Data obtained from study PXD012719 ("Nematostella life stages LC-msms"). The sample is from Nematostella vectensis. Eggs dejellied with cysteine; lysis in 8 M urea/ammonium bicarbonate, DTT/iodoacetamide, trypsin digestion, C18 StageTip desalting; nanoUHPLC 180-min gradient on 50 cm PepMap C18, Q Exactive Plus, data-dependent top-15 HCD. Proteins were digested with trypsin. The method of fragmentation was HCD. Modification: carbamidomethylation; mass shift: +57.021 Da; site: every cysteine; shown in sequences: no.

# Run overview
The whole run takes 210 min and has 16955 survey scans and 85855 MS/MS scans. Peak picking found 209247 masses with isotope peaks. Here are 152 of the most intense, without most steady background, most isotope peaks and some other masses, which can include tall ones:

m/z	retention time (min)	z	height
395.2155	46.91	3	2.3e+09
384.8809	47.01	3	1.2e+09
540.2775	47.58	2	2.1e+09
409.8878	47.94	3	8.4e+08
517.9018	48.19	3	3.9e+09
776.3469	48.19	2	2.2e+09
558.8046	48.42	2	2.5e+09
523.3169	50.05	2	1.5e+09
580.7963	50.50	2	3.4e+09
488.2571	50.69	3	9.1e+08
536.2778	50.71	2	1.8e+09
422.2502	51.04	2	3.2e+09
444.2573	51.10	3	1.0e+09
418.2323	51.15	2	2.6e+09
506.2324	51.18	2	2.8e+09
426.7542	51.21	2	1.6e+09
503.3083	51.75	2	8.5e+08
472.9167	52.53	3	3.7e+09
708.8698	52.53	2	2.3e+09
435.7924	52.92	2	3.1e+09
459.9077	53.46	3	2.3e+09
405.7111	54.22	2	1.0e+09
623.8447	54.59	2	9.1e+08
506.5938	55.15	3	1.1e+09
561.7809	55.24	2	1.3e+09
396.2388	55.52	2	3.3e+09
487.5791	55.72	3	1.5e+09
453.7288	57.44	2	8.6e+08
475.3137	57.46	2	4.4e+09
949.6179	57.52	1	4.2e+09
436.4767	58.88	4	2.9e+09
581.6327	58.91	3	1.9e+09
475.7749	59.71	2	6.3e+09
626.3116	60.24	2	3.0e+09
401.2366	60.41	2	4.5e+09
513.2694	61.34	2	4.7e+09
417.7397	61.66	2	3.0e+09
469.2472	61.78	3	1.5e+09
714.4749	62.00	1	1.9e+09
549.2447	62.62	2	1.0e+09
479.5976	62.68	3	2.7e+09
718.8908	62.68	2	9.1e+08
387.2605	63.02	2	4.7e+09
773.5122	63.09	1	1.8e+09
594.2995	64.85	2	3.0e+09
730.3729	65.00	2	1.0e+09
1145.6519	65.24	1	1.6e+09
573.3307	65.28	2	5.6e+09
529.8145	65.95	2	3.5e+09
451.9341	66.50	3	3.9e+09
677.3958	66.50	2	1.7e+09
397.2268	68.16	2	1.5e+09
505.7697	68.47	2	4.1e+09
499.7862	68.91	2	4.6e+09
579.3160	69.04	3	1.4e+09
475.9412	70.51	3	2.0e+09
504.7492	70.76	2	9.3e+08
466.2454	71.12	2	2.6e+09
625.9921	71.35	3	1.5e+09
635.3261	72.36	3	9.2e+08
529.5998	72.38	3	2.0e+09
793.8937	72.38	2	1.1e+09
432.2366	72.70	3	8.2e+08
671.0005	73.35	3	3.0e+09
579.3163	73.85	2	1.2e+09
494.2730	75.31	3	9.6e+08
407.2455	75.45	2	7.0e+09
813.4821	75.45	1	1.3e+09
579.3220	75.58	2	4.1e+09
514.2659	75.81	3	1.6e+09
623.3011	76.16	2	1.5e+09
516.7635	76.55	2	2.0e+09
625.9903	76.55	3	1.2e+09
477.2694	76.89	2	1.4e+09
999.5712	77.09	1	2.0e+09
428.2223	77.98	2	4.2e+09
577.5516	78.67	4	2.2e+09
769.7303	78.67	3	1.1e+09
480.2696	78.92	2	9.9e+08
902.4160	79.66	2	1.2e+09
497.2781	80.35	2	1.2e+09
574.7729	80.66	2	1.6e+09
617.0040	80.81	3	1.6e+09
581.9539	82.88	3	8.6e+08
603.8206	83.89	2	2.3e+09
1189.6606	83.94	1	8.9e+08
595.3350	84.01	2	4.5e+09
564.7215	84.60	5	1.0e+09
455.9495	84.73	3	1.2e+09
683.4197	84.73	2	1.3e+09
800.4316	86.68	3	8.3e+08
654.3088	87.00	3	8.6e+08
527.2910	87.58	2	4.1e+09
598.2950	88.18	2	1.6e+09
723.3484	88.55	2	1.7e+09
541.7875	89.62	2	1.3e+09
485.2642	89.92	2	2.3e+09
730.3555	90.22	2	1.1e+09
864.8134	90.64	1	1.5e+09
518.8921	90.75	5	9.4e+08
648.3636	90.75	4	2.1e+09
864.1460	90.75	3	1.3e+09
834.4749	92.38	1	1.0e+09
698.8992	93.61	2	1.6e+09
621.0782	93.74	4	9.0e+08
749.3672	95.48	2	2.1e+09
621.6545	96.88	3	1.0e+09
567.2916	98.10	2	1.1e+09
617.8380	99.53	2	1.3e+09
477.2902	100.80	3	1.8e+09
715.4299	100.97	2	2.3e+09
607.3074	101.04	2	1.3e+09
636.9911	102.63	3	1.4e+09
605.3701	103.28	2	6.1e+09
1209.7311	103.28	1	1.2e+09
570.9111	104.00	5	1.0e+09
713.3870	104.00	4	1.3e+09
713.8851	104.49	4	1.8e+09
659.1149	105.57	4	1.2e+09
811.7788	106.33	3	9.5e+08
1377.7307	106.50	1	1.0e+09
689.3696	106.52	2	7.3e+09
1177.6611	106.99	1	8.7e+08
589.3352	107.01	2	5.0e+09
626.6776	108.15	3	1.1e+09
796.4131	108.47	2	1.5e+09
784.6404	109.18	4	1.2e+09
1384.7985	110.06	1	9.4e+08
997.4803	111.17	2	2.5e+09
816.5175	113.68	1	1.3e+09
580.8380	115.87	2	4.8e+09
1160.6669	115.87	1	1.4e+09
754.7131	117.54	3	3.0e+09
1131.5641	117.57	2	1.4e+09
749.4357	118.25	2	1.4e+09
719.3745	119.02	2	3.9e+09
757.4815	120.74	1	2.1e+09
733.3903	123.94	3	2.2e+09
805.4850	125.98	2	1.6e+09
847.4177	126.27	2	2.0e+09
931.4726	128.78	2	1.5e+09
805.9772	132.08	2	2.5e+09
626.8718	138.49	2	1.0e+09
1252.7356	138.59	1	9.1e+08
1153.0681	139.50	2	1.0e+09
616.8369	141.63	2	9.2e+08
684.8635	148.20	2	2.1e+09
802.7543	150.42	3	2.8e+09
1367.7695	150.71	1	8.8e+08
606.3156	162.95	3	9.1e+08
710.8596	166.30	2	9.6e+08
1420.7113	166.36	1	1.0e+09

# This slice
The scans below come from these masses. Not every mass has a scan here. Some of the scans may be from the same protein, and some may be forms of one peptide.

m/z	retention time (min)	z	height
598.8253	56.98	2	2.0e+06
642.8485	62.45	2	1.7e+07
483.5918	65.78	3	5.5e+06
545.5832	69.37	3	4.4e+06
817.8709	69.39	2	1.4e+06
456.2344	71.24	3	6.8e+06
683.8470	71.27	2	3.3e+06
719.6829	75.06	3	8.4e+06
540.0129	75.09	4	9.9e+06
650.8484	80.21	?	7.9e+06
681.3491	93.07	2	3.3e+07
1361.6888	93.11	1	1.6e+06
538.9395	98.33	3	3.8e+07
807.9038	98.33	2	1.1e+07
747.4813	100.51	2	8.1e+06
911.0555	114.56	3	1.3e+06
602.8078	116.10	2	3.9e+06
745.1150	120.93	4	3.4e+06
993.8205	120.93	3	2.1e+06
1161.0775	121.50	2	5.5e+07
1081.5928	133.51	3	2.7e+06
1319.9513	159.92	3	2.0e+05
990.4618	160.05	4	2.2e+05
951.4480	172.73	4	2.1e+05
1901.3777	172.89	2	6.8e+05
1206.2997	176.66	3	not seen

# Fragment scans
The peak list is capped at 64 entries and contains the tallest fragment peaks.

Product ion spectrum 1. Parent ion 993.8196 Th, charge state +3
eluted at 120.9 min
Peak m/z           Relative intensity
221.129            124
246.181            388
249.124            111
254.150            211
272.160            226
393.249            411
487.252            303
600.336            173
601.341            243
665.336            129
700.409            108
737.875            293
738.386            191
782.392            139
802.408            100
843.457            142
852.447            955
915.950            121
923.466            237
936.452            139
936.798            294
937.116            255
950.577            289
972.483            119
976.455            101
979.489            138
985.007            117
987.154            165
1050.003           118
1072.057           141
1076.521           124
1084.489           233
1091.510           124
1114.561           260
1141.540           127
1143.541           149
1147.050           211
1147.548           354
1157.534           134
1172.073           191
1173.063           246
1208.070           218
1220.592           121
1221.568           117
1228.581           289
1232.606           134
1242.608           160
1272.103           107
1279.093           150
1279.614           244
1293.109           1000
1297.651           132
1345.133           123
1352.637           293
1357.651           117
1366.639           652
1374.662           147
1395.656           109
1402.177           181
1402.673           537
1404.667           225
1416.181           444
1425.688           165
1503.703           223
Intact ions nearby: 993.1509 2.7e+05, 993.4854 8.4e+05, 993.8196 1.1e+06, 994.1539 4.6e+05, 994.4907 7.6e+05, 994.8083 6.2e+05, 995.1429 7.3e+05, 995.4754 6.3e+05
Fragment annotation:
y2	246.181
y3	393.249
y11++	737.875
y12++	802.408
y17++	1114.561
y18++	1172.073
y22+++	936.452
b3	272.160
b12	1374.662
b13	1503.703
b19++	1147.050
b20++	1228.581
b21++	1293.109
b22++	1366.639
b23++	1416.181
y10-NH3++	665.336
y19-H2O++	1220.592
y21-NH3++	1345.133
y22-NH3++	1395.656
b3-H2O	254.150
b12-NH3	1357.651
precursor-H2O+++	987.154
int. TF-CO	221.129
int. TF	249.124
b19++ iso1	1147.548
Likeliest peptide: GLTFTDDLERPEEQRFNMLYEFVK with an M+2 precursor
Posterior probability: 0.90
Other possibilities: -
Protein: Eukaryotic translation initiation factor 5 (NEMVEDRAFT_v1g99103, A7RZU8)

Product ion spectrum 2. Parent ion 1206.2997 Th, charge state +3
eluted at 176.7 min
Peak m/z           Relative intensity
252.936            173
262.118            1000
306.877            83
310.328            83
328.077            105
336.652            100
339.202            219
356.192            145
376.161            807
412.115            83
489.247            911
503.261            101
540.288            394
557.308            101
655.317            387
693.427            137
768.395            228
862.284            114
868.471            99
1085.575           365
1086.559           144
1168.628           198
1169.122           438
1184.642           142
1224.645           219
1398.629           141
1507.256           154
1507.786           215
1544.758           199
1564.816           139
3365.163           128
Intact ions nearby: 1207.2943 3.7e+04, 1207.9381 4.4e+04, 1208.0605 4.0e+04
Fragment annotation:
y4	540.288
y5	655.317
y6	768.395
y9	1085.575
y10	1184.642
y13	1544.758
y20++	1168.628
y26++	1507.256
b2	262.118
b3	376.161
b4	489.247
int. LQP	339.202
int. PLQLLQ	693.427
y20++ iso1	1169.122
Likeliest peptide: NFNLISFDSLQPLQLLQVMNDVFAVIDQQHK with an M+2 precursor
Posterior probability: 0.85
Other possibilities: -
Protein: Intraflagellar transport protein 81 homolog (NEMVEDRAFT_v1g174414, A7SUB4)

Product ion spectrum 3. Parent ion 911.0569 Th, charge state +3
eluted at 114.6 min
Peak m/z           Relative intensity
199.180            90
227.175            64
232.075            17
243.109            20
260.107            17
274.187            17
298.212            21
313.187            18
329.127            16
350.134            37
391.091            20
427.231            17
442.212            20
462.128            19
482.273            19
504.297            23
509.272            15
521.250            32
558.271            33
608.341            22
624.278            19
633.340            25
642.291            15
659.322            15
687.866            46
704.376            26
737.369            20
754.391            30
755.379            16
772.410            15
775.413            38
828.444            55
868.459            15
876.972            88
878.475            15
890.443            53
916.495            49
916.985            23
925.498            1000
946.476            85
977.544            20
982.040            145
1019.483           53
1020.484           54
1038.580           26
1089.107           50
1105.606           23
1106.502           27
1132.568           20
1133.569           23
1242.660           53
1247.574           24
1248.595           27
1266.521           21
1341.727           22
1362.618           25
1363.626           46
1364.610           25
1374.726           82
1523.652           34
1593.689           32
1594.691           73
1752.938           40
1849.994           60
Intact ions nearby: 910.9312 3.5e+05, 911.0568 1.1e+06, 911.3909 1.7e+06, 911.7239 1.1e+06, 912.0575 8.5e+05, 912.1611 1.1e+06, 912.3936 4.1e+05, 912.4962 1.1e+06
Fragment annotation:
y5	521.250
y9	946.476
y10	1106.502
y11	1266.521
y15-NH3	1593.689
Likeliest peptide: [Carbamyl]-DAFMMHPTFGSVTCCPTNIGTGMR
Posterior probability: 0.30
Other possibilities: -
Protein: Arginine kinase 1 (NEMVEDRAFT_v1g79604, A7RER2), if the peptide is right

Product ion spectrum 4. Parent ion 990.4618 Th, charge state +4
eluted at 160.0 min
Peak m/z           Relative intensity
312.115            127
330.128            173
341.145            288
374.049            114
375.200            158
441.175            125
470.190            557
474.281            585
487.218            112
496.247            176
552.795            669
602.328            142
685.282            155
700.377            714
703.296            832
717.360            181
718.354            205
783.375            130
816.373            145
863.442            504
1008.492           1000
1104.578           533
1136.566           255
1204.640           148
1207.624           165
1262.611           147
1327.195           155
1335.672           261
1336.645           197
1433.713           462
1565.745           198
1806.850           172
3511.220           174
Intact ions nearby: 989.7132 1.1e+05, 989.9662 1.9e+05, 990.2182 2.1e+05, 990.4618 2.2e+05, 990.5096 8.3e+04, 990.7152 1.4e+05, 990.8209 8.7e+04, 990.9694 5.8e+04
Fragment annotation:
y7	703.296
y8	816.373
b4	474.281
b6	700.377
b7	863.442
b8++	496.247
b9	1104.578
b9++	552.795
b10++	602.328
b12	1433.713
b12++	717.360
y7-H2O	685.282
int. VDD	330.128
int. PNE	341.145
int. PNEE	470.190
Likeliest peptide: RIGFPEYQLVDDMIQCVN[Deamidated]FLAEEEDKLPNEEASG with an M+2 precursor
Posterior probability: 0.50
Other possibilities: RIGFPEYQLVDDMIQ[Deamidated]CVNFLAEEEDKLPNEEASG with an M+2 precursor, 0.25; RIGFPEYQLVDDMIQCVNFLAEEEDKLPNEEASG with an M+3 precursor, 0.15
The extra dalton could be deamidation or an isotope peak.
Protein: Arginine kinase 1 (NEMVEDRAFT_v1g79604, A7RER2)

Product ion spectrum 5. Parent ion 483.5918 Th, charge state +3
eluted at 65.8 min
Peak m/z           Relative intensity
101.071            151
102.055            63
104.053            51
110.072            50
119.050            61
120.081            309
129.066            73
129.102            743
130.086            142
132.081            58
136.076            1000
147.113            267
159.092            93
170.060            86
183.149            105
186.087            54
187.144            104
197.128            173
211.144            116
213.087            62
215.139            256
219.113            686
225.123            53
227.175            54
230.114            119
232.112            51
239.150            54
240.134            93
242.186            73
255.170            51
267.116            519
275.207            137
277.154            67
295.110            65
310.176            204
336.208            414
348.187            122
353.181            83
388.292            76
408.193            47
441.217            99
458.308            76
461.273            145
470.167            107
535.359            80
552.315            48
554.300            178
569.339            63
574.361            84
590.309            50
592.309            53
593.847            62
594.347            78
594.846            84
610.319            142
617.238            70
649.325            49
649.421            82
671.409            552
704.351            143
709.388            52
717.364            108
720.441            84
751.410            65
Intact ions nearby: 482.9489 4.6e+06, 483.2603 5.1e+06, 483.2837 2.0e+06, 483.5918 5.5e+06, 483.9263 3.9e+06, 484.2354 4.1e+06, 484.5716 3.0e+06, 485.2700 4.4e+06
Fragment annotation:
y1	147.113
y2	310.176
y3	441.217
y4	554.300
y5	717.364
b2	242.186
b5	569.339
y1-H2O	129.102
y1-NH3	130.086
b5-NH3	552.315
int. YLM	408.193
imm Q	101.071
imm M	104.053
imm Y	136.076
Likeliest peptide: KIAQQYYLMYK
Posterior probability: 0.99
Other possibilities: -
Protein: Proteasome subunit alpha type (NEMVEDRAFT_v1g165493, A7S263)

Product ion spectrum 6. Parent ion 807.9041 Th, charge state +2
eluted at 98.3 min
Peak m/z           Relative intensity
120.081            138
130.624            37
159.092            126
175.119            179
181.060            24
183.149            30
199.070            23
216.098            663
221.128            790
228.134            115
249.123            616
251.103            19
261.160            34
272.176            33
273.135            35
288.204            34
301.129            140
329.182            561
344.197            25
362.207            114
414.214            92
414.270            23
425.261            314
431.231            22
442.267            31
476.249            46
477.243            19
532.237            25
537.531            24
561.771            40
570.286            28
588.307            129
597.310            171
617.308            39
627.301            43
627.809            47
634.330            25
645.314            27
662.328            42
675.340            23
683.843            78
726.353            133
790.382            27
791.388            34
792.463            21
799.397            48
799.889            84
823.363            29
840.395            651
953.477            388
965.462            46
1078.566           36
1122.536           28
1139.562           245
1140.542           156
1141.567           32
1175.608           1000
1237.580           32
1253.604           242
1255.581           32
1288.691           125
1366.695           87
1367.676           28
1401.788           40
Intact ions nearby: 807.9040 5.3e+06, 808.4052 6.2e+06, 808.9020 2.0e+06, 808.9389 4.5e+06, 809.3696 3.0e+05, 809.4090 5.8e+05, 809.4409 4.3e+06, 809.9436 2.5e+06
Fragment annotation:
y1	175.119
y2	288.204
y3	425.261
y5	597.310
y6	726.353
y7	840.395
y8	953.477
y8++	477.243
y9	1139.562
y9++	570.286
y10	1253.604
y10++	627.301
y11	1366.695
y11++	683.843
b2	249.123
b3	362.207
b4	476.249
b5	662.328
y7-NH3	823.363
y9-NH3	1122.536
y9-NH3++	561.771
y11-NH3++	675.340
b3-H2O	344.197
a2	221.128
a5	634.330
precursor-NH3++	799.397
int. LN	228.134
int. FL	261.160
int. NW-CO	273.135
int. NW	301.129
int. LNW	414.214
imm F	120.081
imm W	159.092
Likeliest peptide: TFLNWINEGDHLR
Posterior probability: 0.99
Other possibilities: -
Protein: Arginine kinase 1 (NEMVEDRAFT_v1g79604, A7RER2)

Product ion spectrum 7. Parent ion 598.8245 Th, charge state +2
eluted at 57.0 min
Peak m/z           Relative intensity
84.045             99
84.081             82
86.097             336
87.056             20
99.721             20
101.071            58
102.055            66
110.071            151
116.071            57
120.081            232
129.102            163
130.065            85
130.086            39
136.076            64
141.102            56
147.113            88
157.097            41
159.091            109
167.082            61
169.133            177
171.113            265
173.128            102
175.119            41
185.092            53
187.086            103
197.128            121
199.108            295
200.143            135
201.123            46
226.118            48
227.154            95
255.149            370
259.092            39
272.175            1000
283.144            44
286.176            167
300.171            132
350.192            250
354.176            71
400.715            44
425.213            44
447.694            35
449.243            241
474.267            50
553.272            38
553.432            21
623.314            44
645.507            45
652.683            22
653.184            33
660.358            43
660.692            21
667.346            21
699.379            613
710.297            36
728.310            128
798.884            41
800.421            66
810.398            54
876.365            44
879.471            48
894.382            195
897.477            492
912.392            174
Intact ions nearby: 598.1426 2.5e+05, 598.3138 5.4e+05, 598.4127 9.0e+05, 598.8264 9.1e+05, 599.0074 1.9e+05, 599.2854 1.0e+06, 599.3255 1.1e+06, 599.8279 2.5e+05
Fragment annotation:
y1	147.113
y4	474.267
y6	699.379
y6++	350.192
y7	800.421
y7++	400.715
y8	897.477
y8++	449.243
b2	300.171
y1-H2O	129.102
y1-NH3	130.086
y8-H2O	879.471
a2	272.175
int. PT-CO	171.113
int. PT	199.108
int. PQ	226.118
int. PQQ	354.176
int. PQQA	425.213
int. PQQAQ	553.272
int. PTPQQA	623.314
imm Q-NH3	84.045
imm K-NH3	84.081
imm L/I	86.097
imm Q	101.071
imm W	159.091
Likeliest peptide: WIPTPQQAQK
Posterior probability: 0.99
Other possibilities: -
Protein: DNA-directed RNA polymerases I and III subunit RPAC1 (NEMVEDRAFT_v1g122262, A7SL38)

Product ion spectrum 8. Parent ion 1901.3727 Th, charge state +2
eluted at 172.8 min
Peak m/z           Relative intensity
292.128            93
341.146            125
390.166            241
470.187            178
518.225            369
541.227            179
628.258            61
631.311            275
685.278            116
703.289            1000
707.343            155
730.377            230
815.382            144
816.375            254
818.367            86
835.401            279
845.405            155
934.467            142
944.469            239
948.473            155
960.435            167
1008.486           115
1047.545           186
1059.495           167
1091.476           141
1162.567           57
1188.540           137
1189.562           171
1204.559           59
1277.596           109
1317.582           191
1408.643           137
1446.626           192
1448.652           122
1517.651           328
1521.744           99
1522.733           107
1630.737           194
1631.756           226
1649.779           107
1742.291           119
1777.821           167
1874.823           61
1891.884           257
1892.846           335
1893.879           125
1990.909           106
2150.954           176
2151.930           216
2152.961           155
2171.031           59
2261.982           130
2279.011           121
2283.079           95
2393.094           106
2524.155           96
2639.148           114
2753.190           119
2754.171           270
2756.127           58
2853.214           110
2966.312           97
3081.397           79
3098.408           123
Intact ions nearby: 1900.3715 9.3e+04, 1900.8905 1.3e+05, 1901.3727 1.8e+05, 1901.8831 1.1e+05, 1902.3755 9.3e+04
Fragment annotation:
y7	703.289
y8	816.375
y9	944.469
y10	1059.495
y11	1188.540
y12	1317.582
y13	1446.626
y14	1517.651
y15	1630.737
y16	1777.821
y17	1892.846
y19	2151.930
y21	2393.094
y22	2524.155
y23	2639.148
y24	2754.171
y25	2853.214
y26	2966.312
y30++	1742.291
b6	707.343
b7	835.401
b8	948.473
b9	1047.545
b10	1162.567
b11	1277.596
b12	1408.643
b13	1521.744
b14	1649.779
b26	3098.408
y7-H2O	685.278
y17-H2O	1874.823
y20-H2O	2261.982
b7-NH3	818.367
b14-H2O	1631.756
b18-H2O	2152.961
b26-NH3	3081.397
precursor-H2O++	1891.884
int. YQ	292.128
int. PNE	341.146
int. PEY	390.166
int. PNEE	470.187
int. PEYQ	518.225
int. PNEEA	541.227
int. PNEEAS	628.258
int. PEYQL	631.311
int. PEYQLV	730.377
Likeliest peptide: IGFPEYQLVDDMIQCVN[Deamidated]FLAEEEDKLPNEEASG with an M+1 precursor
Posterior probability: 0.65
Other possibilities: IGFPEYQLVDDMIQCVNFLAEEEDKLPNEEASG with an M+2 precursor, 0.25
The extra dalton could be deamidation or an isotope peak.
Protein: Arginine kinase 1 (NEMVEDRAFT_v1g79604, A7RER2)

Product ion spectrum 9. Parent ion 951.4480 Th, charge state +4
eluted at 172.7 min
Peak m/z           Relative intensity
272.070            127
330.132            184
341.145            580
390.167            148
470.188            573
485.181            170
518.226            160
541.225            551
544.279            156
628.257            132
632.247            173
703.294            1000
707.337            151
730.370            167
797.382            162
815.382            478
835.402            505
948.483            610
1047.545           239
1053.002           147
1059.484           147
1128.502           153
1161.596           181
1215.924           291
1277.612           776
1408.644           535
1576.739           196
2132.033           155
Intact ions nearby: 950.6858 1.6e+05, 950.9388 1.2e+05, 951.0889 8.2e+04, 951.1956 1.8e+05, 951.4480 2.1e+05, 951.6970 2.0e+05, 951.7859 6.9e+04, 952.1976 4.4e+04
Fragment annotation:
y7	703.294
y10	1059.484
b5	544.279
b6	707.337
b7	835.402
b8	948.483
b9	1047.545
b11	1277.612
b12	1408.644
int. VDD	330.132
int. PNE	341.145
int. PEY	390.167
int. PNEE	470.188
int. PEYQ	518.226
int. PNEEA	541.225
int. PNEEAS	628.257
Likeliest peptide: IGFPEYQLVDDMIQCVNFLAEEEDKLPNEEASG with an M+3 precursor
Posterior probability: 0.85
Other possibilities: IGFPEYQLVDDMIQCVN[Deamidated]FLAEEEDKLPNEEASG with an M+2 precursor, 0.05
The extra dalton could be deamidation or an isotope peak.
Protein: Arginine kinase 1 (NEMVEDRAFT_v1g79604, A7RER2)

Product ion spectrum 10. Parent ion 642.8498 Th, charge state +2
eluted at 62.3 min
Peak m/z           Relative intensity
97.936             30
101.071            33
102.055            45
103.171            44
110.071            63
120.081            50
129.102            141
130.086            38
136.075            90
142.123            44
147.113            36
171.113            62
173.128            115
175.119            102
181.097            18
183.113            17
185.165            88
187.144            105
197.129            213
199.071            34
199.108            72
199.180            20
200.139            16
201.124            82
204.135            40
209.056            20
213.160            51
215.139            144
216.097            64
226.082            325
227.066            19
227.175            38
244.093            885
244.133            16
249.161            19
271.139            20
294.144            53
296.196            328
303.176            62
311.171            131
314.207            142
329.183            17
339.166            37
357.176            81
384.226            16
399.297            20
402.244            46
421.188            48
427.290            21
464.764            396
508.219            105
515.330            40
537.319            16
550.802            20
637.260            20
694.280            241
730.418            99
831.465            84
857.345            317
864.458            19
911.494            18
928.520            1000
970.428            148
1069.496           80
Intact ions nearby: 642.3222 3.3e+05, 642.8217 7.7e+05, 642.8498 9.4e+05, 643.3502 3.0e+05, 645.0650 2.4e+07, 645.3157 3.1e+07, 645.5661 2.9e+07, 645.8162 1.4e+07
Fragment annotation:
y1	175.119
y2	303.176
y3	402.244
y4	515.330
y6	730.418
y7	831.465
y8	928.520
y8++	464.764
b2	244.093
b3	357.176
y8-NH3	911.494
b2-H2O	226.082
b2-NH3	227.066
b3-H2O	339.166
a1	102.055
a2	216.097
a3	329.183
int. PT-CO	171.113
int. PT-H2O	181.097
int. LV-CO	185.165
int. PT	199.108
int. LV	213.160
imm Q	101.071
Likeliest peptide: ENIPTSQLVQR
Posterior probability: 0.99
Other possibilities: -
Protein: Proteasome subunit alpha type (NEMVEDRAFT_v1g165493, A7S263)

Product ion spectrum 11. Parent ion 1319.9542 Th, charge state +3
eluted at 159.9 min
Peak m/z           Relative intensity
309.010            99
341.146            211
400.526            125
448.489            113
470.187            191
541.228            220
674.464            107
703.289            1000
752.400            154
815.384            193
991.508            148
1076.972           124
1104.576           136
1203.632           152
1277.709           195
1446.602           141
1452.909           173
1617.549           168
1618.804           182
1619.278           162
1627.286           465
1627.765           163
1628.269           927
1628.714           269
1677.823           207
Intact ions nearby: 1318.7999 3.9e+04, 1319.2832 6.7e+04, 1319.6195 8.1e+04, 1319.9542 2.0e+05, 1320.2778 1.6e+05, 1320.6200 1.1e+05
Fragment annotation:
y7	703.289
y13	1446.602
y28++	1628.714
b8	991.508
b9	1104.576
b10	1203.632
b14	1677.823
b27++	1627.286
int. PNE	341.146
int. PNEE	470.187
Likeliest peptide: RIGFPEYQLVDDMIQCVNFLAEEEDKLPNEEASG with an M+2 precursor
Posterior probability: 0.55
Other possibilities: -
Protein: Arginine kinase 1 (NEMVEDRAFT_v1g79604, A7RER2), if the peptide is right

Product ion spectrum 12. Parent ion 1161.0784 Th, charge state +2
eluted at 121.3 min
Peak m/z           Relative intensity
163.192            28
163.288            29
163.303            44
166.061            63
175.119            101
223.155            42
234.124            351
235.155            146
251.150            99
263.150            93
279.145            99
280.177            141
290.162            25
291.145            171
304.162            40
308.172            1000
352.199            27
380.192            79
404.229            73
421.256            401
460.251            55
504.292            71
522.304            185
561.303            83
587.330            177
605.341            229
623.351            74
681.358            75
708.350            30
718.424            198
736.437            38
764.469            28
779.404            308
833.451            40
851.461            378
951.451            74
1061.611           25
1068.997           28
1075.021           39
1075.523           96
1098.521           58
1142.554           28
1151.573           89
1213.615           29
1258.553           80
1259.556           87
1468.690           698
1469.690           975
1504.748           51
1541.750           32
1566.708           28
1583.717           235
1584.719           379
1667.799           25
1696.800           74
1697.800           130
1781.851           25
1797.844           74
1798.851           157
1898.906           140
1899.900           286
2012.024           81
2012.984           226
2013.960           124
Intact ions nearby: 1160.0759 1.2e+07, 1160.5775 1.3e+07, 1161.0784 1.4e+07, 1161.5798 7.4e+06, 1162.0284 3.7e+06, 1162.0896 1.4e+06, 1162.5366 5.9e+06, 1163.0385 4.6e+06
Fragment annotation: -
Likeliest peptide: none found

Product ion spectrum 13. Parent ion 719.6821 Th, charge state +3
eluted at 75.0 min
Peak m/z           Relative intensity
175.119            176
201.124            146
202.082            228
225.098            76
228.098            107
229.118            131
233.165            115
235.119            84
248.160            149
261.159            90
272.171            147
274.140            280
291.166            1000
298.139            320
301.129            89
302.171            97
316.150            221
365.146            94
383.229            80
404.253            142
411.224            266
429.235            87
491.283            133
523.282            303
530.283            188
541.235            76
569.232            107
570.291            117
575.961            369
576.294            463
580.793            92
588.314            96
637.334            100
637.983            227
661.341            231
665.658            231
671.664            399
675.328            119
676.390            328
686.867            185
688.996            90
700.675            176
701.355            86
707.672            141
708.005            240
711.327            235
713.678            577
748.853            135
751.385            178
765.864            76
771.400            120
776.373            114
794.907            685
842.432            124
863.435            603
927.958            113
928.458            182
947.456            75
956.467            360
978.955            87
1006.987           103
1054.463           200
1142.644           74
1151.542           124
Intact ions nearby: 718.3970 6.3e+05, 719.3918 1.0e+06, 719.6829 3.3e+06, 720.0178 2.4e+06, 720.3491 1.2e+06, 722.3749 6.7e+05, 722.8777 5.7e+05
Fragment annotation:
y1	175.119
y5	661.341
y6	776.373
y8++	523.282
y9++	580.793
y10++	637.334
y11++	686.867
y12++	751.385
y13++	794.907
y14++	863.435
y15++	927.958
y16++	956.467
y16+++	637.983
y17++	1006.987
y17+++	671.664
y18+++	700.675
b6	569.232
b14++	748.853
y16-H2O++	947.456
b3-H2O	228.098
a6	541.235
precursor-H2O+++	713.678
int. SEV-H2O	298.139
int. SEV	316.150
int. SEVI	429.235
y15++ iso1	928.458
Likeliest peptide: GSTGEHSEVIDRIDVSNWR
Posterior probability: 0.99
Other possibilities: -
Protein: Arginine kinase 1 (NEMVEDRAFT_v1g79604, A7RER2)

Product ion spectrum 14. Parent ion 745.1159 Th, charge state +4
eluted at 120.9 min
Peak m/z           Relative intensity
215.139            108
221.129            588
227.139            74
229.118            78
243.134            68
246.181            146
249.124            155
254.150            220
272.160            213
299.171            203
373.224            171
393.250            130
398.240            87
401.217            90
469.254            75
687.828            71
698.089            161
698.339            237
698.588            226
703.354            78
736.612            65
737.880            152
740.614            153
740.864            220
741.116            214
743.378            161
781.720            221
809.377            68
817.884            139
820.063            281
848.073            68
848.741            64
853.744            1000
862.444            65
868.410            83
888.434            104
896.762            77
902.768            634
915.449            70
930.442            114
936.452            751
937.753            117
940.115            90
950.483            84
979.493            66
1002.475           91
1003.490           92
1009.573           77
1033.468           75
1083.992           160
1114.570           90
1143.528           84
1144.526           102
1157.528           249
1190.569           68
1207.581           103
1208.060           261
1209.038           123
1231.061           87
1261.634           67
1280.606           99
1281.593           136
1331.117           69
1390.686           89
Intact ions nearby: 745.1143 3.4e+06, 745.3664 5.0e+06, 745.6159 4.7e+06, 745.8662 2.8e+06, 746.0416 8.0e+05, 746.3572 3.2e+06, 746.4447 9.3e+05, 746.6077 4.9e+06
Fragment annotation:
y2	246.181
y3	393.250
y11++	737.880
y14++	915.449
y17++	1114.570
y17+++	743.378
y18+++	781.720
y19+++	820.063
y20+++	853.744
y21+++	902.768
y22+++	936.452
b3	272.160
b12++	687.828
b3-H2O	254.150
b4-H2O	401.217
precursor-H2O++++	740.614
precursor-NH3++++	740.864
int. LT	215.139
int. TF-CO	221.129
int. DL	229.118
int. LE	243.134
int. TF	249.124
precursor-NH3++++ iso1	741.116
Likeliest peptide: GLTFTDDLERPEEQRFNMLYEFVK
Posterior probability: 0.99
Other possibilities: -
Protein: Eukaryotic translation initiation factor 5 (NEMVEDRAFT_v1g99103, A7RZU8)

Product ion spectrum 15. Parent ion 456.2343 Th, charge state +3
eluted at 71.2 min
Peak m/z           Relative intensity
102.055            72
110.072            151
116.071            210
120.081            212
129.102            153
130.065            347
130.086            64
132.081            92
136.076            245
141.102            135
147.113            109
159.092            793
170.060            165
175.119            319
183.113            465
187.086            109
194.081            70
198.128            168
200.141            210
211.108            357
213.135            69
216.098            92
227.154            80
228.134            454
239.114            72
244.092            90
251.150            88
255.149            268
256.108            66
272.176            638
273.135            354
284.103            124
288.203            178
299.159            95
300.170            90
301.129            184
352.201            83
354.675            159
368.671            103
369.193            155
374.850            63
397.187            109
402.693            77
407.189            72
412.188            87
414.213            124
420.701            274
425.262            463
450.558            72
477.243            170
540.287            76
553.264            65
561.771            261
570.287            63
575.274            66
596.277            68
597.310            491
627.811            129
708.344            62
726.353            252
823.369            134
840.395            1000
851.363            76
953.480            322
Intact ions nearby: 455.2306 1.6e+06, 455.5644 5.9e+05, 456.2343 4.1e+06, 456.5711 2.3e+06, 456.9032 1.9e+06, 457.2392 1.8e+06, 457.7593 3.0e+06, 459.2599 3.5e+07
Relative to scan 6, this peptide measures about 248.11 Da lighter. The peaks in common include scan 6's y2, y3, y5, y6, y7, y8, y8++ and y9++. Moved by the same mass: scan 6's b4 to 228.134 (b2 here), b5 to 414.213 (b3 here).
Fragment annotation:
y1	175.119
y2	288.203
y3	425.262
y3++	213.135
y4	540.287
y5	597.310
y5++	299.159
y6	726.353
y7	840.395
y7++	420.701
y8	953.480
y8++	477.243
y9++	570.287
b2	228.134
b3	414.213
y6-H2O	708.344
y6-H2O++	354.675
y7-NH3	823.369
y7-NH3++	412.188
y9-NH3++	561.771
b2-NH3	211.108
b3-NH3	397.187
a2	200.141
precursor-NH3+++	450.558
int. NE-CO	216.098
int. NE	244.092
int. HL	251.150
int. WI-CO	272.176
int. NW-CO	273.135
int. WI	300.170
int. NW	301.129
imm E	102.055
imm H	110.072
imm W	159.092
Likeliest peptide: LNWINEGDHLR
Posterior probability: 0.99
Other possibilities: -
Protein: Arginine kinase 1 (NEMVEDRAFT_v1g79604, A7RER2)

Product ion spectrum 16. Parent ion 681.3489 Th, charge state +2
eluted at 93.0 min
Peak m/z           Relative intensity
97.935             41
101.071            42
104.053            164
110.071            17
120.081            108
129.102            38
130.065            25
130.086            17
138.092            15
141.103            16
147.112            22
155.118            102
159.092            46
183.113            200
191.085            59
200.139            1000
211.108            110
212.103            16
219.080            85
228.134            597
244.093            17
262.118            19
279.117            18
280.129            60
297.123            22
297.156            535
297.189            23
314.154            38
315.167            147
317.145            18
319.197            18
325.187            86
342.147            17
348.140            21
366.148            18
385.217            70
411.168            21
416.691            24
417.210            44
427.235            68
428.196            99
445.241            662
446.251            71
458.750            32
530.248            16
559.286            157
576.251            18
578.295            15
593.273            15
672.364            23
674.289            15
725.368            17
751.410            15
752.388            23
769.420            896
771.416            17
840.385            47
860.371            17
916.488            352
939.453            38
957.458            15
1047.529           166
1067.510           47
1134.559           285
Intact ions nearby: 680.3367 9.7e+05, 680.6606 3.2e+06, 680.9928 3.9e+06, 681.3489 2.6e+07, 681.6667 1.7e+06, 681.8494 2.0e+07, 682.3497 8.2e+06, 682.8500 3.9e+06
Fragment annotation:
y1	147.112
y5	445.241
y6	559.286
y7	672.364
y8	769.420
y8++	385.217
y9	916.488
y9++	458.750
y10	1047.529
y11	1134.559
b2	228.134
b3	315.167
b5	593.273
y1-H2O	129.102
y1-NH3	130.086
y5-H2O	427.235
y8-H2O	751.410
y8-NH3	752.388
b2-NH3	211.108
b3-H2O	297.156
b4-H2O	428.196
b5-NH3	576.251
a2	200.139
int. SM-CO	191.085
int. NP	212.103
int. SM	219.080
int. MF	279.117
int. PLN	325.187
int. SMF-H2O	348.140
int. SMF	366.148
imm M	104.053
imm F	120.081
Likeliest peptide: NLSMFPLNPGGSK
Posterior probability: 0.99
Other possibilities: -
Protein: Arginine kinase 1 (NEMVEDRAFT_v1g79604, A7RER2)

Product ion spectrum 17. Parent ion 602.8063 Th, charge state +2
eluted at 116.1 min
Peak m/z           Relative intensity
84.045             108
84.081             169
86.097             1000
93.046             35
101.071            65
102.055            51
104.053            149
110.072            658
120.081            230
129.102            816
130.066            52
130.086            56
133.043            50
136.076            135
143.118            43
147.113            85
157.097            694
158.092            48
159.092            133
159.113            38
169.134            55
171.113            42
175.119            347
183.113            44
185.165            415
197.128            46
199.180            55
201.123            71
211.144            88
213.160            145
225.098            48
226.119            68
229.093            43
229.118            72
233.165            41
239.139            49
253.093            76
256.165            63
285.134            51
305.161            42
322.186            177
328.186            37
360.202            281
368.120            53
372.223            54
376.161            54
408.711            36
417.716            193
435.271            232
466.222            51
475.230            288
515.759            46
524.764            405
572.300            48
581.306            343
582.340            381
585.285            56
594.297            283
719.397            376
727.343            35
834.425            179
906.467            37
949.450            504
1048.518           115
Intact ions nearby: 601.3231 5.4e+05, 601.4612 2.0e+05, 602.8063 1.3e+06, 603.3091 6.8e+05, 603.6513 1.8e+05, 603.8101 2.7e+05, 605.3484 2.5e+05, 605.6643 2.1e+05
Fragment annotation:
y1	175.119
y2	322.186
y3	435.271
y4	582.340
y5	719.397
y5++	360.202
y6	834.425
y6++	417.716
y7	949.450
y7++	475.230
y8	1048.518
y8++	524.764
b1	157.097
b2	256.165
y1-NH3	158.092
y2-NH3	305.161
y6-H2O++	408.711
y7-H2O++	466.222
a1	129.102
precursor-NH3++	594.297
int. DH-CO	225.098
int. DH	253.093
int. HF	285.134
int. DDH	368.120
imm L/I	86.097
imm H	110.072
imm F	120.081
Likeliest peptide: [Carbamyl]-LVDDHFLFR
Posterior probability: 0.85
Other possibilities: -
Protein: Arginine kinase 1 (NEMVEDRAFT_v1g79604, A7RER2)

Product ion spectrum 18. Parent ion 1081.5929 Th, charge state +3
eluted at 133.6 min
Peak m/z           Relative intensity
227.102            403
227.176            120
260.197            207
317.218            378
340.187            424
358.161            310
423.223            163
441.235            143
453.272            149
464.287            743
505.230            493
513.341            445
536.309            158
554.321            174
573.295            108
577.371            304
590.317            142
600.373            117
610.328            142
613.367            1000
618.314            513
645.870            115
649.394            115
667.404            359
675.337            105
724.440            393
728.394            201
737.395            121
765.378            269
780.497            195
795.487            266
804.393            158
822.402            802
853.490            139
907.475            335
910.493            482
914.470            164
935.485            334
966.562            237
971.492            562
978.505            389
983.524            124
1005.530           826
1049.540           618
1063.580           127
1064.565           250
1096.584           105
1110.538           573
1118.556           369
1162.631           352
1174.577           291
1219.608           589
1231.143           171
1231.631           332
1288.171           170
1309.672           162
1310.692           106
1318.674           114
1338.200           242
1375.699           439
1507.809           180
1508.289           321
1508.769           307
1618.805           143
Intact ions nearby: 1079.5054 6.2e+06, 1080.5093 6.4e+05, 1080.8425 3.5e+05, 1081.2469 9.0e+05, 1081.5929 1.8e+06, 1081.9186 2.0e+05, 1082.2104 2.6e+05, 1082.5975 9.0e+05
Fragment annotation:
y2	260.197
y5	513.341
y6	600.373
y8	907.475
y9	978.505
y10	1049.540
y11	1162.631
y12++	645.870
y20++	1110.538
y21++	1174.577
y22++	1231.143
y24++	1338.200
y27++	1507.809
y27+++	1005.530
b2	227.176
b4	453.272
b6	667.404
b7	780.497
b19++	1096.584
b6-H2O	649.394
int. LPE	340.187
int. DEL	358.161
int. PEIT	441.235
int. PEITL	554.321
Likeliest peptide: LLPEITLLKPCEDELADKLAACFSPGVIK with an M+2 precursor
Posterior probability: 0.90
Other possibilities: -
Protein: DNA-directed RNA polymerases I and III subunit RPAC1 (NEMVEDRAFT_v1g122262, A7SL38)

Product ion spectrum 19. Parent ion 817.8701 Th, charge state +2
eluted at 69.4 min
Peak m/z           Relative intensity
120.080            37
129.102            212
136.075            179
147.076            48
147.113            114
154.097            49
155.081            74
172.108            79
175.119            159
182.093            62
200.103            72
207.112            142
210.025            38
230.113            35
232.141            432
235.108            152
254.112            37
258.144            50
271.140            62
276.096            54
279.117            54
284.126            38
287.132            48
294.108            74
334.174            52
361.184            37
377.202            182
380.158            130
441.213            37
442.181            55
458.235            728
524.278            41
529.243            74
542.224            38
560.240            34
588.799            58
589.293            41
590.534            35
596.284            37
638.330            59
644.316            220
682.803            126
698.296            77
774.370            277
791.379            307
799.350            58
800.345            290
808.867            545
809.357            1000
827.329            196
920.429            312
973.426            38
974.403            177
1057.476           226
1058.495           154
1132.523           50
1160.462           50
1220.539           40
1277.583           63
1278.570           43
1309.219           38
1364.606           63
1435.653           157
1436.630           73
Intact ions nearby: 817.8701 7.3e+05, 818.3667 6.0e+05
Fragment annotation:
y1	175.119
y2	232.141
y3	361.184
y4	458.235
y5	644.316
y6	791.379
y7	920.429
y8	1057.476
y8++	529.243
y9	1220.539
y10	1277.583
y11	1364.606
y11++	682.803
y12	1435.653
b2	200.103
b3	271.140
y4-NH3	441.213
y6-NH3	774.370
b2-H2O	182.093
b3-NH3	254.112
b6-H2O	560.240
b7-NH3	698.296
b8-NH3	827.329
b9-H2O	973.426
b9-NH3	974.403
b10-NH3	1160.462
a2	172.108
precursor-H2O++	808.867
precursor-NH3++	809.357
int. AAS	230.113
int. PEG	284.126
imm F	120.080
imm Y	136.075
Likeliest peptide: QAASGYHEFWPEGR
Posterior probability: 0.99
Other possibilities: -
Protein: Arginine kinase 1 (NEMVEDRAFT_v1g79604, A7RER2)

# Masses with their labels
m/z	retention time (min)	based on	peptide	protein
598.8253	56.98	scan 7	WIPTPQQAQK	DNA-directed RNA polymerases I and III subunit RPAC1 (A7SL38)
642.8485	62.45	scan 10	ENIPTSQLVQR	Proteasome subunit alpha type (A7S263)
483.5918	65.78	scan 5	KIAQQYYLMYK	Proteasome subunit alpha type (A7S263)
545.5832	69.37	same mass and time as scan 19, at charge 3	QAASGYHEFWPEGR	Arginine kinase 1 (A7RER2)
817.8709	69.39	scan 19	QAASGYHEFWPEGR	Arginine kinase 1 (A7RER2)
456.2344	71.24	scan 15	LNWINEGDHLR	Arginine kinase 1 (A7RER2)
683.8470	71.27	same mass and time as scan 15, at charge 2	LNWINEGDHLR	Arginine kinase 1 (A7RER2)
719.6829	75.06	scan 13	GSTGEHSEVIDRIDVSNWR	Arginine kinase 1 (A7RER2)
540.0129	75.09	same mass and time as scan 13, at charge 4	GSTGEHSEVIDRIDVSNWR	Arginine kinase 1 (A7RER2)
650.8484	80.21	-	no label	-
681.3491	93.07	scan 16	NLSMFPLNPGGSK	Arginine kinase 1 (A7RER2)
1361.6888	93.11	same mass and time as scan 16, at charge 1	NLSMFPLNPGGSK	Arginine kinase 1 (A7RER2)
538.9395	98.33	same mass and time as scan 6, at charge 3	TFLNWINEGDHLR	Arginine kinase 1 (A7RER2)
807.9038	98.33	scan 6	TFLNWINEGDHLR	Arginine kinase 1 (A7RER2)
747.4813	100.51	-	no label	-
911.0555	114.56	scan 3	[Carbamyl]-DAFMMHPTFGSVTCCPTNIGTGMR (only a guess)	Arginine kinase 1 (A7RER2), if the peptide is right
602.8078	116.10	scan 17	[Carbamyl]-LVDDHFLFR	Arginine kinase 1 (A7RER2)
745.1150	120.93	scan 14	GLTFTDDLERPEEQRFNMLYEFVK	Eukaryotic translation initiation factor 5 (A7RZU8)
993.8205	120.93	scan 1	GLTFTDDLERPEEQRFNMLYEFVK with an M+2 precursor	Eukaryotic translation initiation factor 5 (A7RZU8)
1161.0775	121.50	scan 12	no label	-
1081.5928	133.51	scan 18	LLPEITLLKPCEDELADKLAACFSPGVIK with an M+2 precursor	DNA-directed RNA polymerases I and III subunit RPAC1 (A7SL38)
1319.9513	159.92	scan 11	RIGFPEYQLVDDMIQCVNFLAEEEDKLPNEEASG with an M+2 precursor (uncertain)	Arginine kinase 1 (A7RER2), if the peptide is right
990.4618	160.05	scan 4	RIGFPEYQLVDDMIQCVN[Deamidated]FLAEEEDKLPNEEASG with an M+2 precursor (uncertain)	Arginine kinase 1 (A7RER2)
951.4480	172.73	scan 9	IGFPEYQLVDDMIQCVNFLAEEEDKLPNEEASG with an M+3 precursor	Arginine kinase 1 (A7RER2)
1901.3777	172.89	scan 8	IGFPEYQLVDDMIQCVN[Deamidated]FLAEEEDKLPNEEASG with an M+1 precursor (uncertain)	Arginine kinase 1 (A7RER2)
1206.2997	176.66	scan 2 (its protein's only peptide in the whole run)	NFNLISFDSLQPLQLLQVMNDVFAVIDQQHK with an M+2 precursor	Intraflagellar transport protein 81 homolog (A7SUB4) (rests on one peptide)

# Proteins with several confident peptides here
- Scans 4, 6, 8, 9, 13, 15, 16, 17 and 19: 8 peptides of Arginine kinase 1 (NEMVEDRAFT_v1g79604, A7RER2). These scans cover residues 154-166, 205-213, 219-232, 241-253 and 344-396 of its 396 residues. Scans 3 and 11 may belong here too.
- Scans 5 and 10: 2 peptides of Proteasome subunit alpha type (NEMVEDRAFT_v1g165493, A7S263). These scans cover residues 91-112 of its 234 residues.
- Scans 7 and 18: 2 peptides of DNA-directed RNA polymerases I and III subunit RPAC1 (NEMVEDRAFT_v1g122262, A7SL38). These scans cover residues 172-181 and 231-259 of its 342 residues.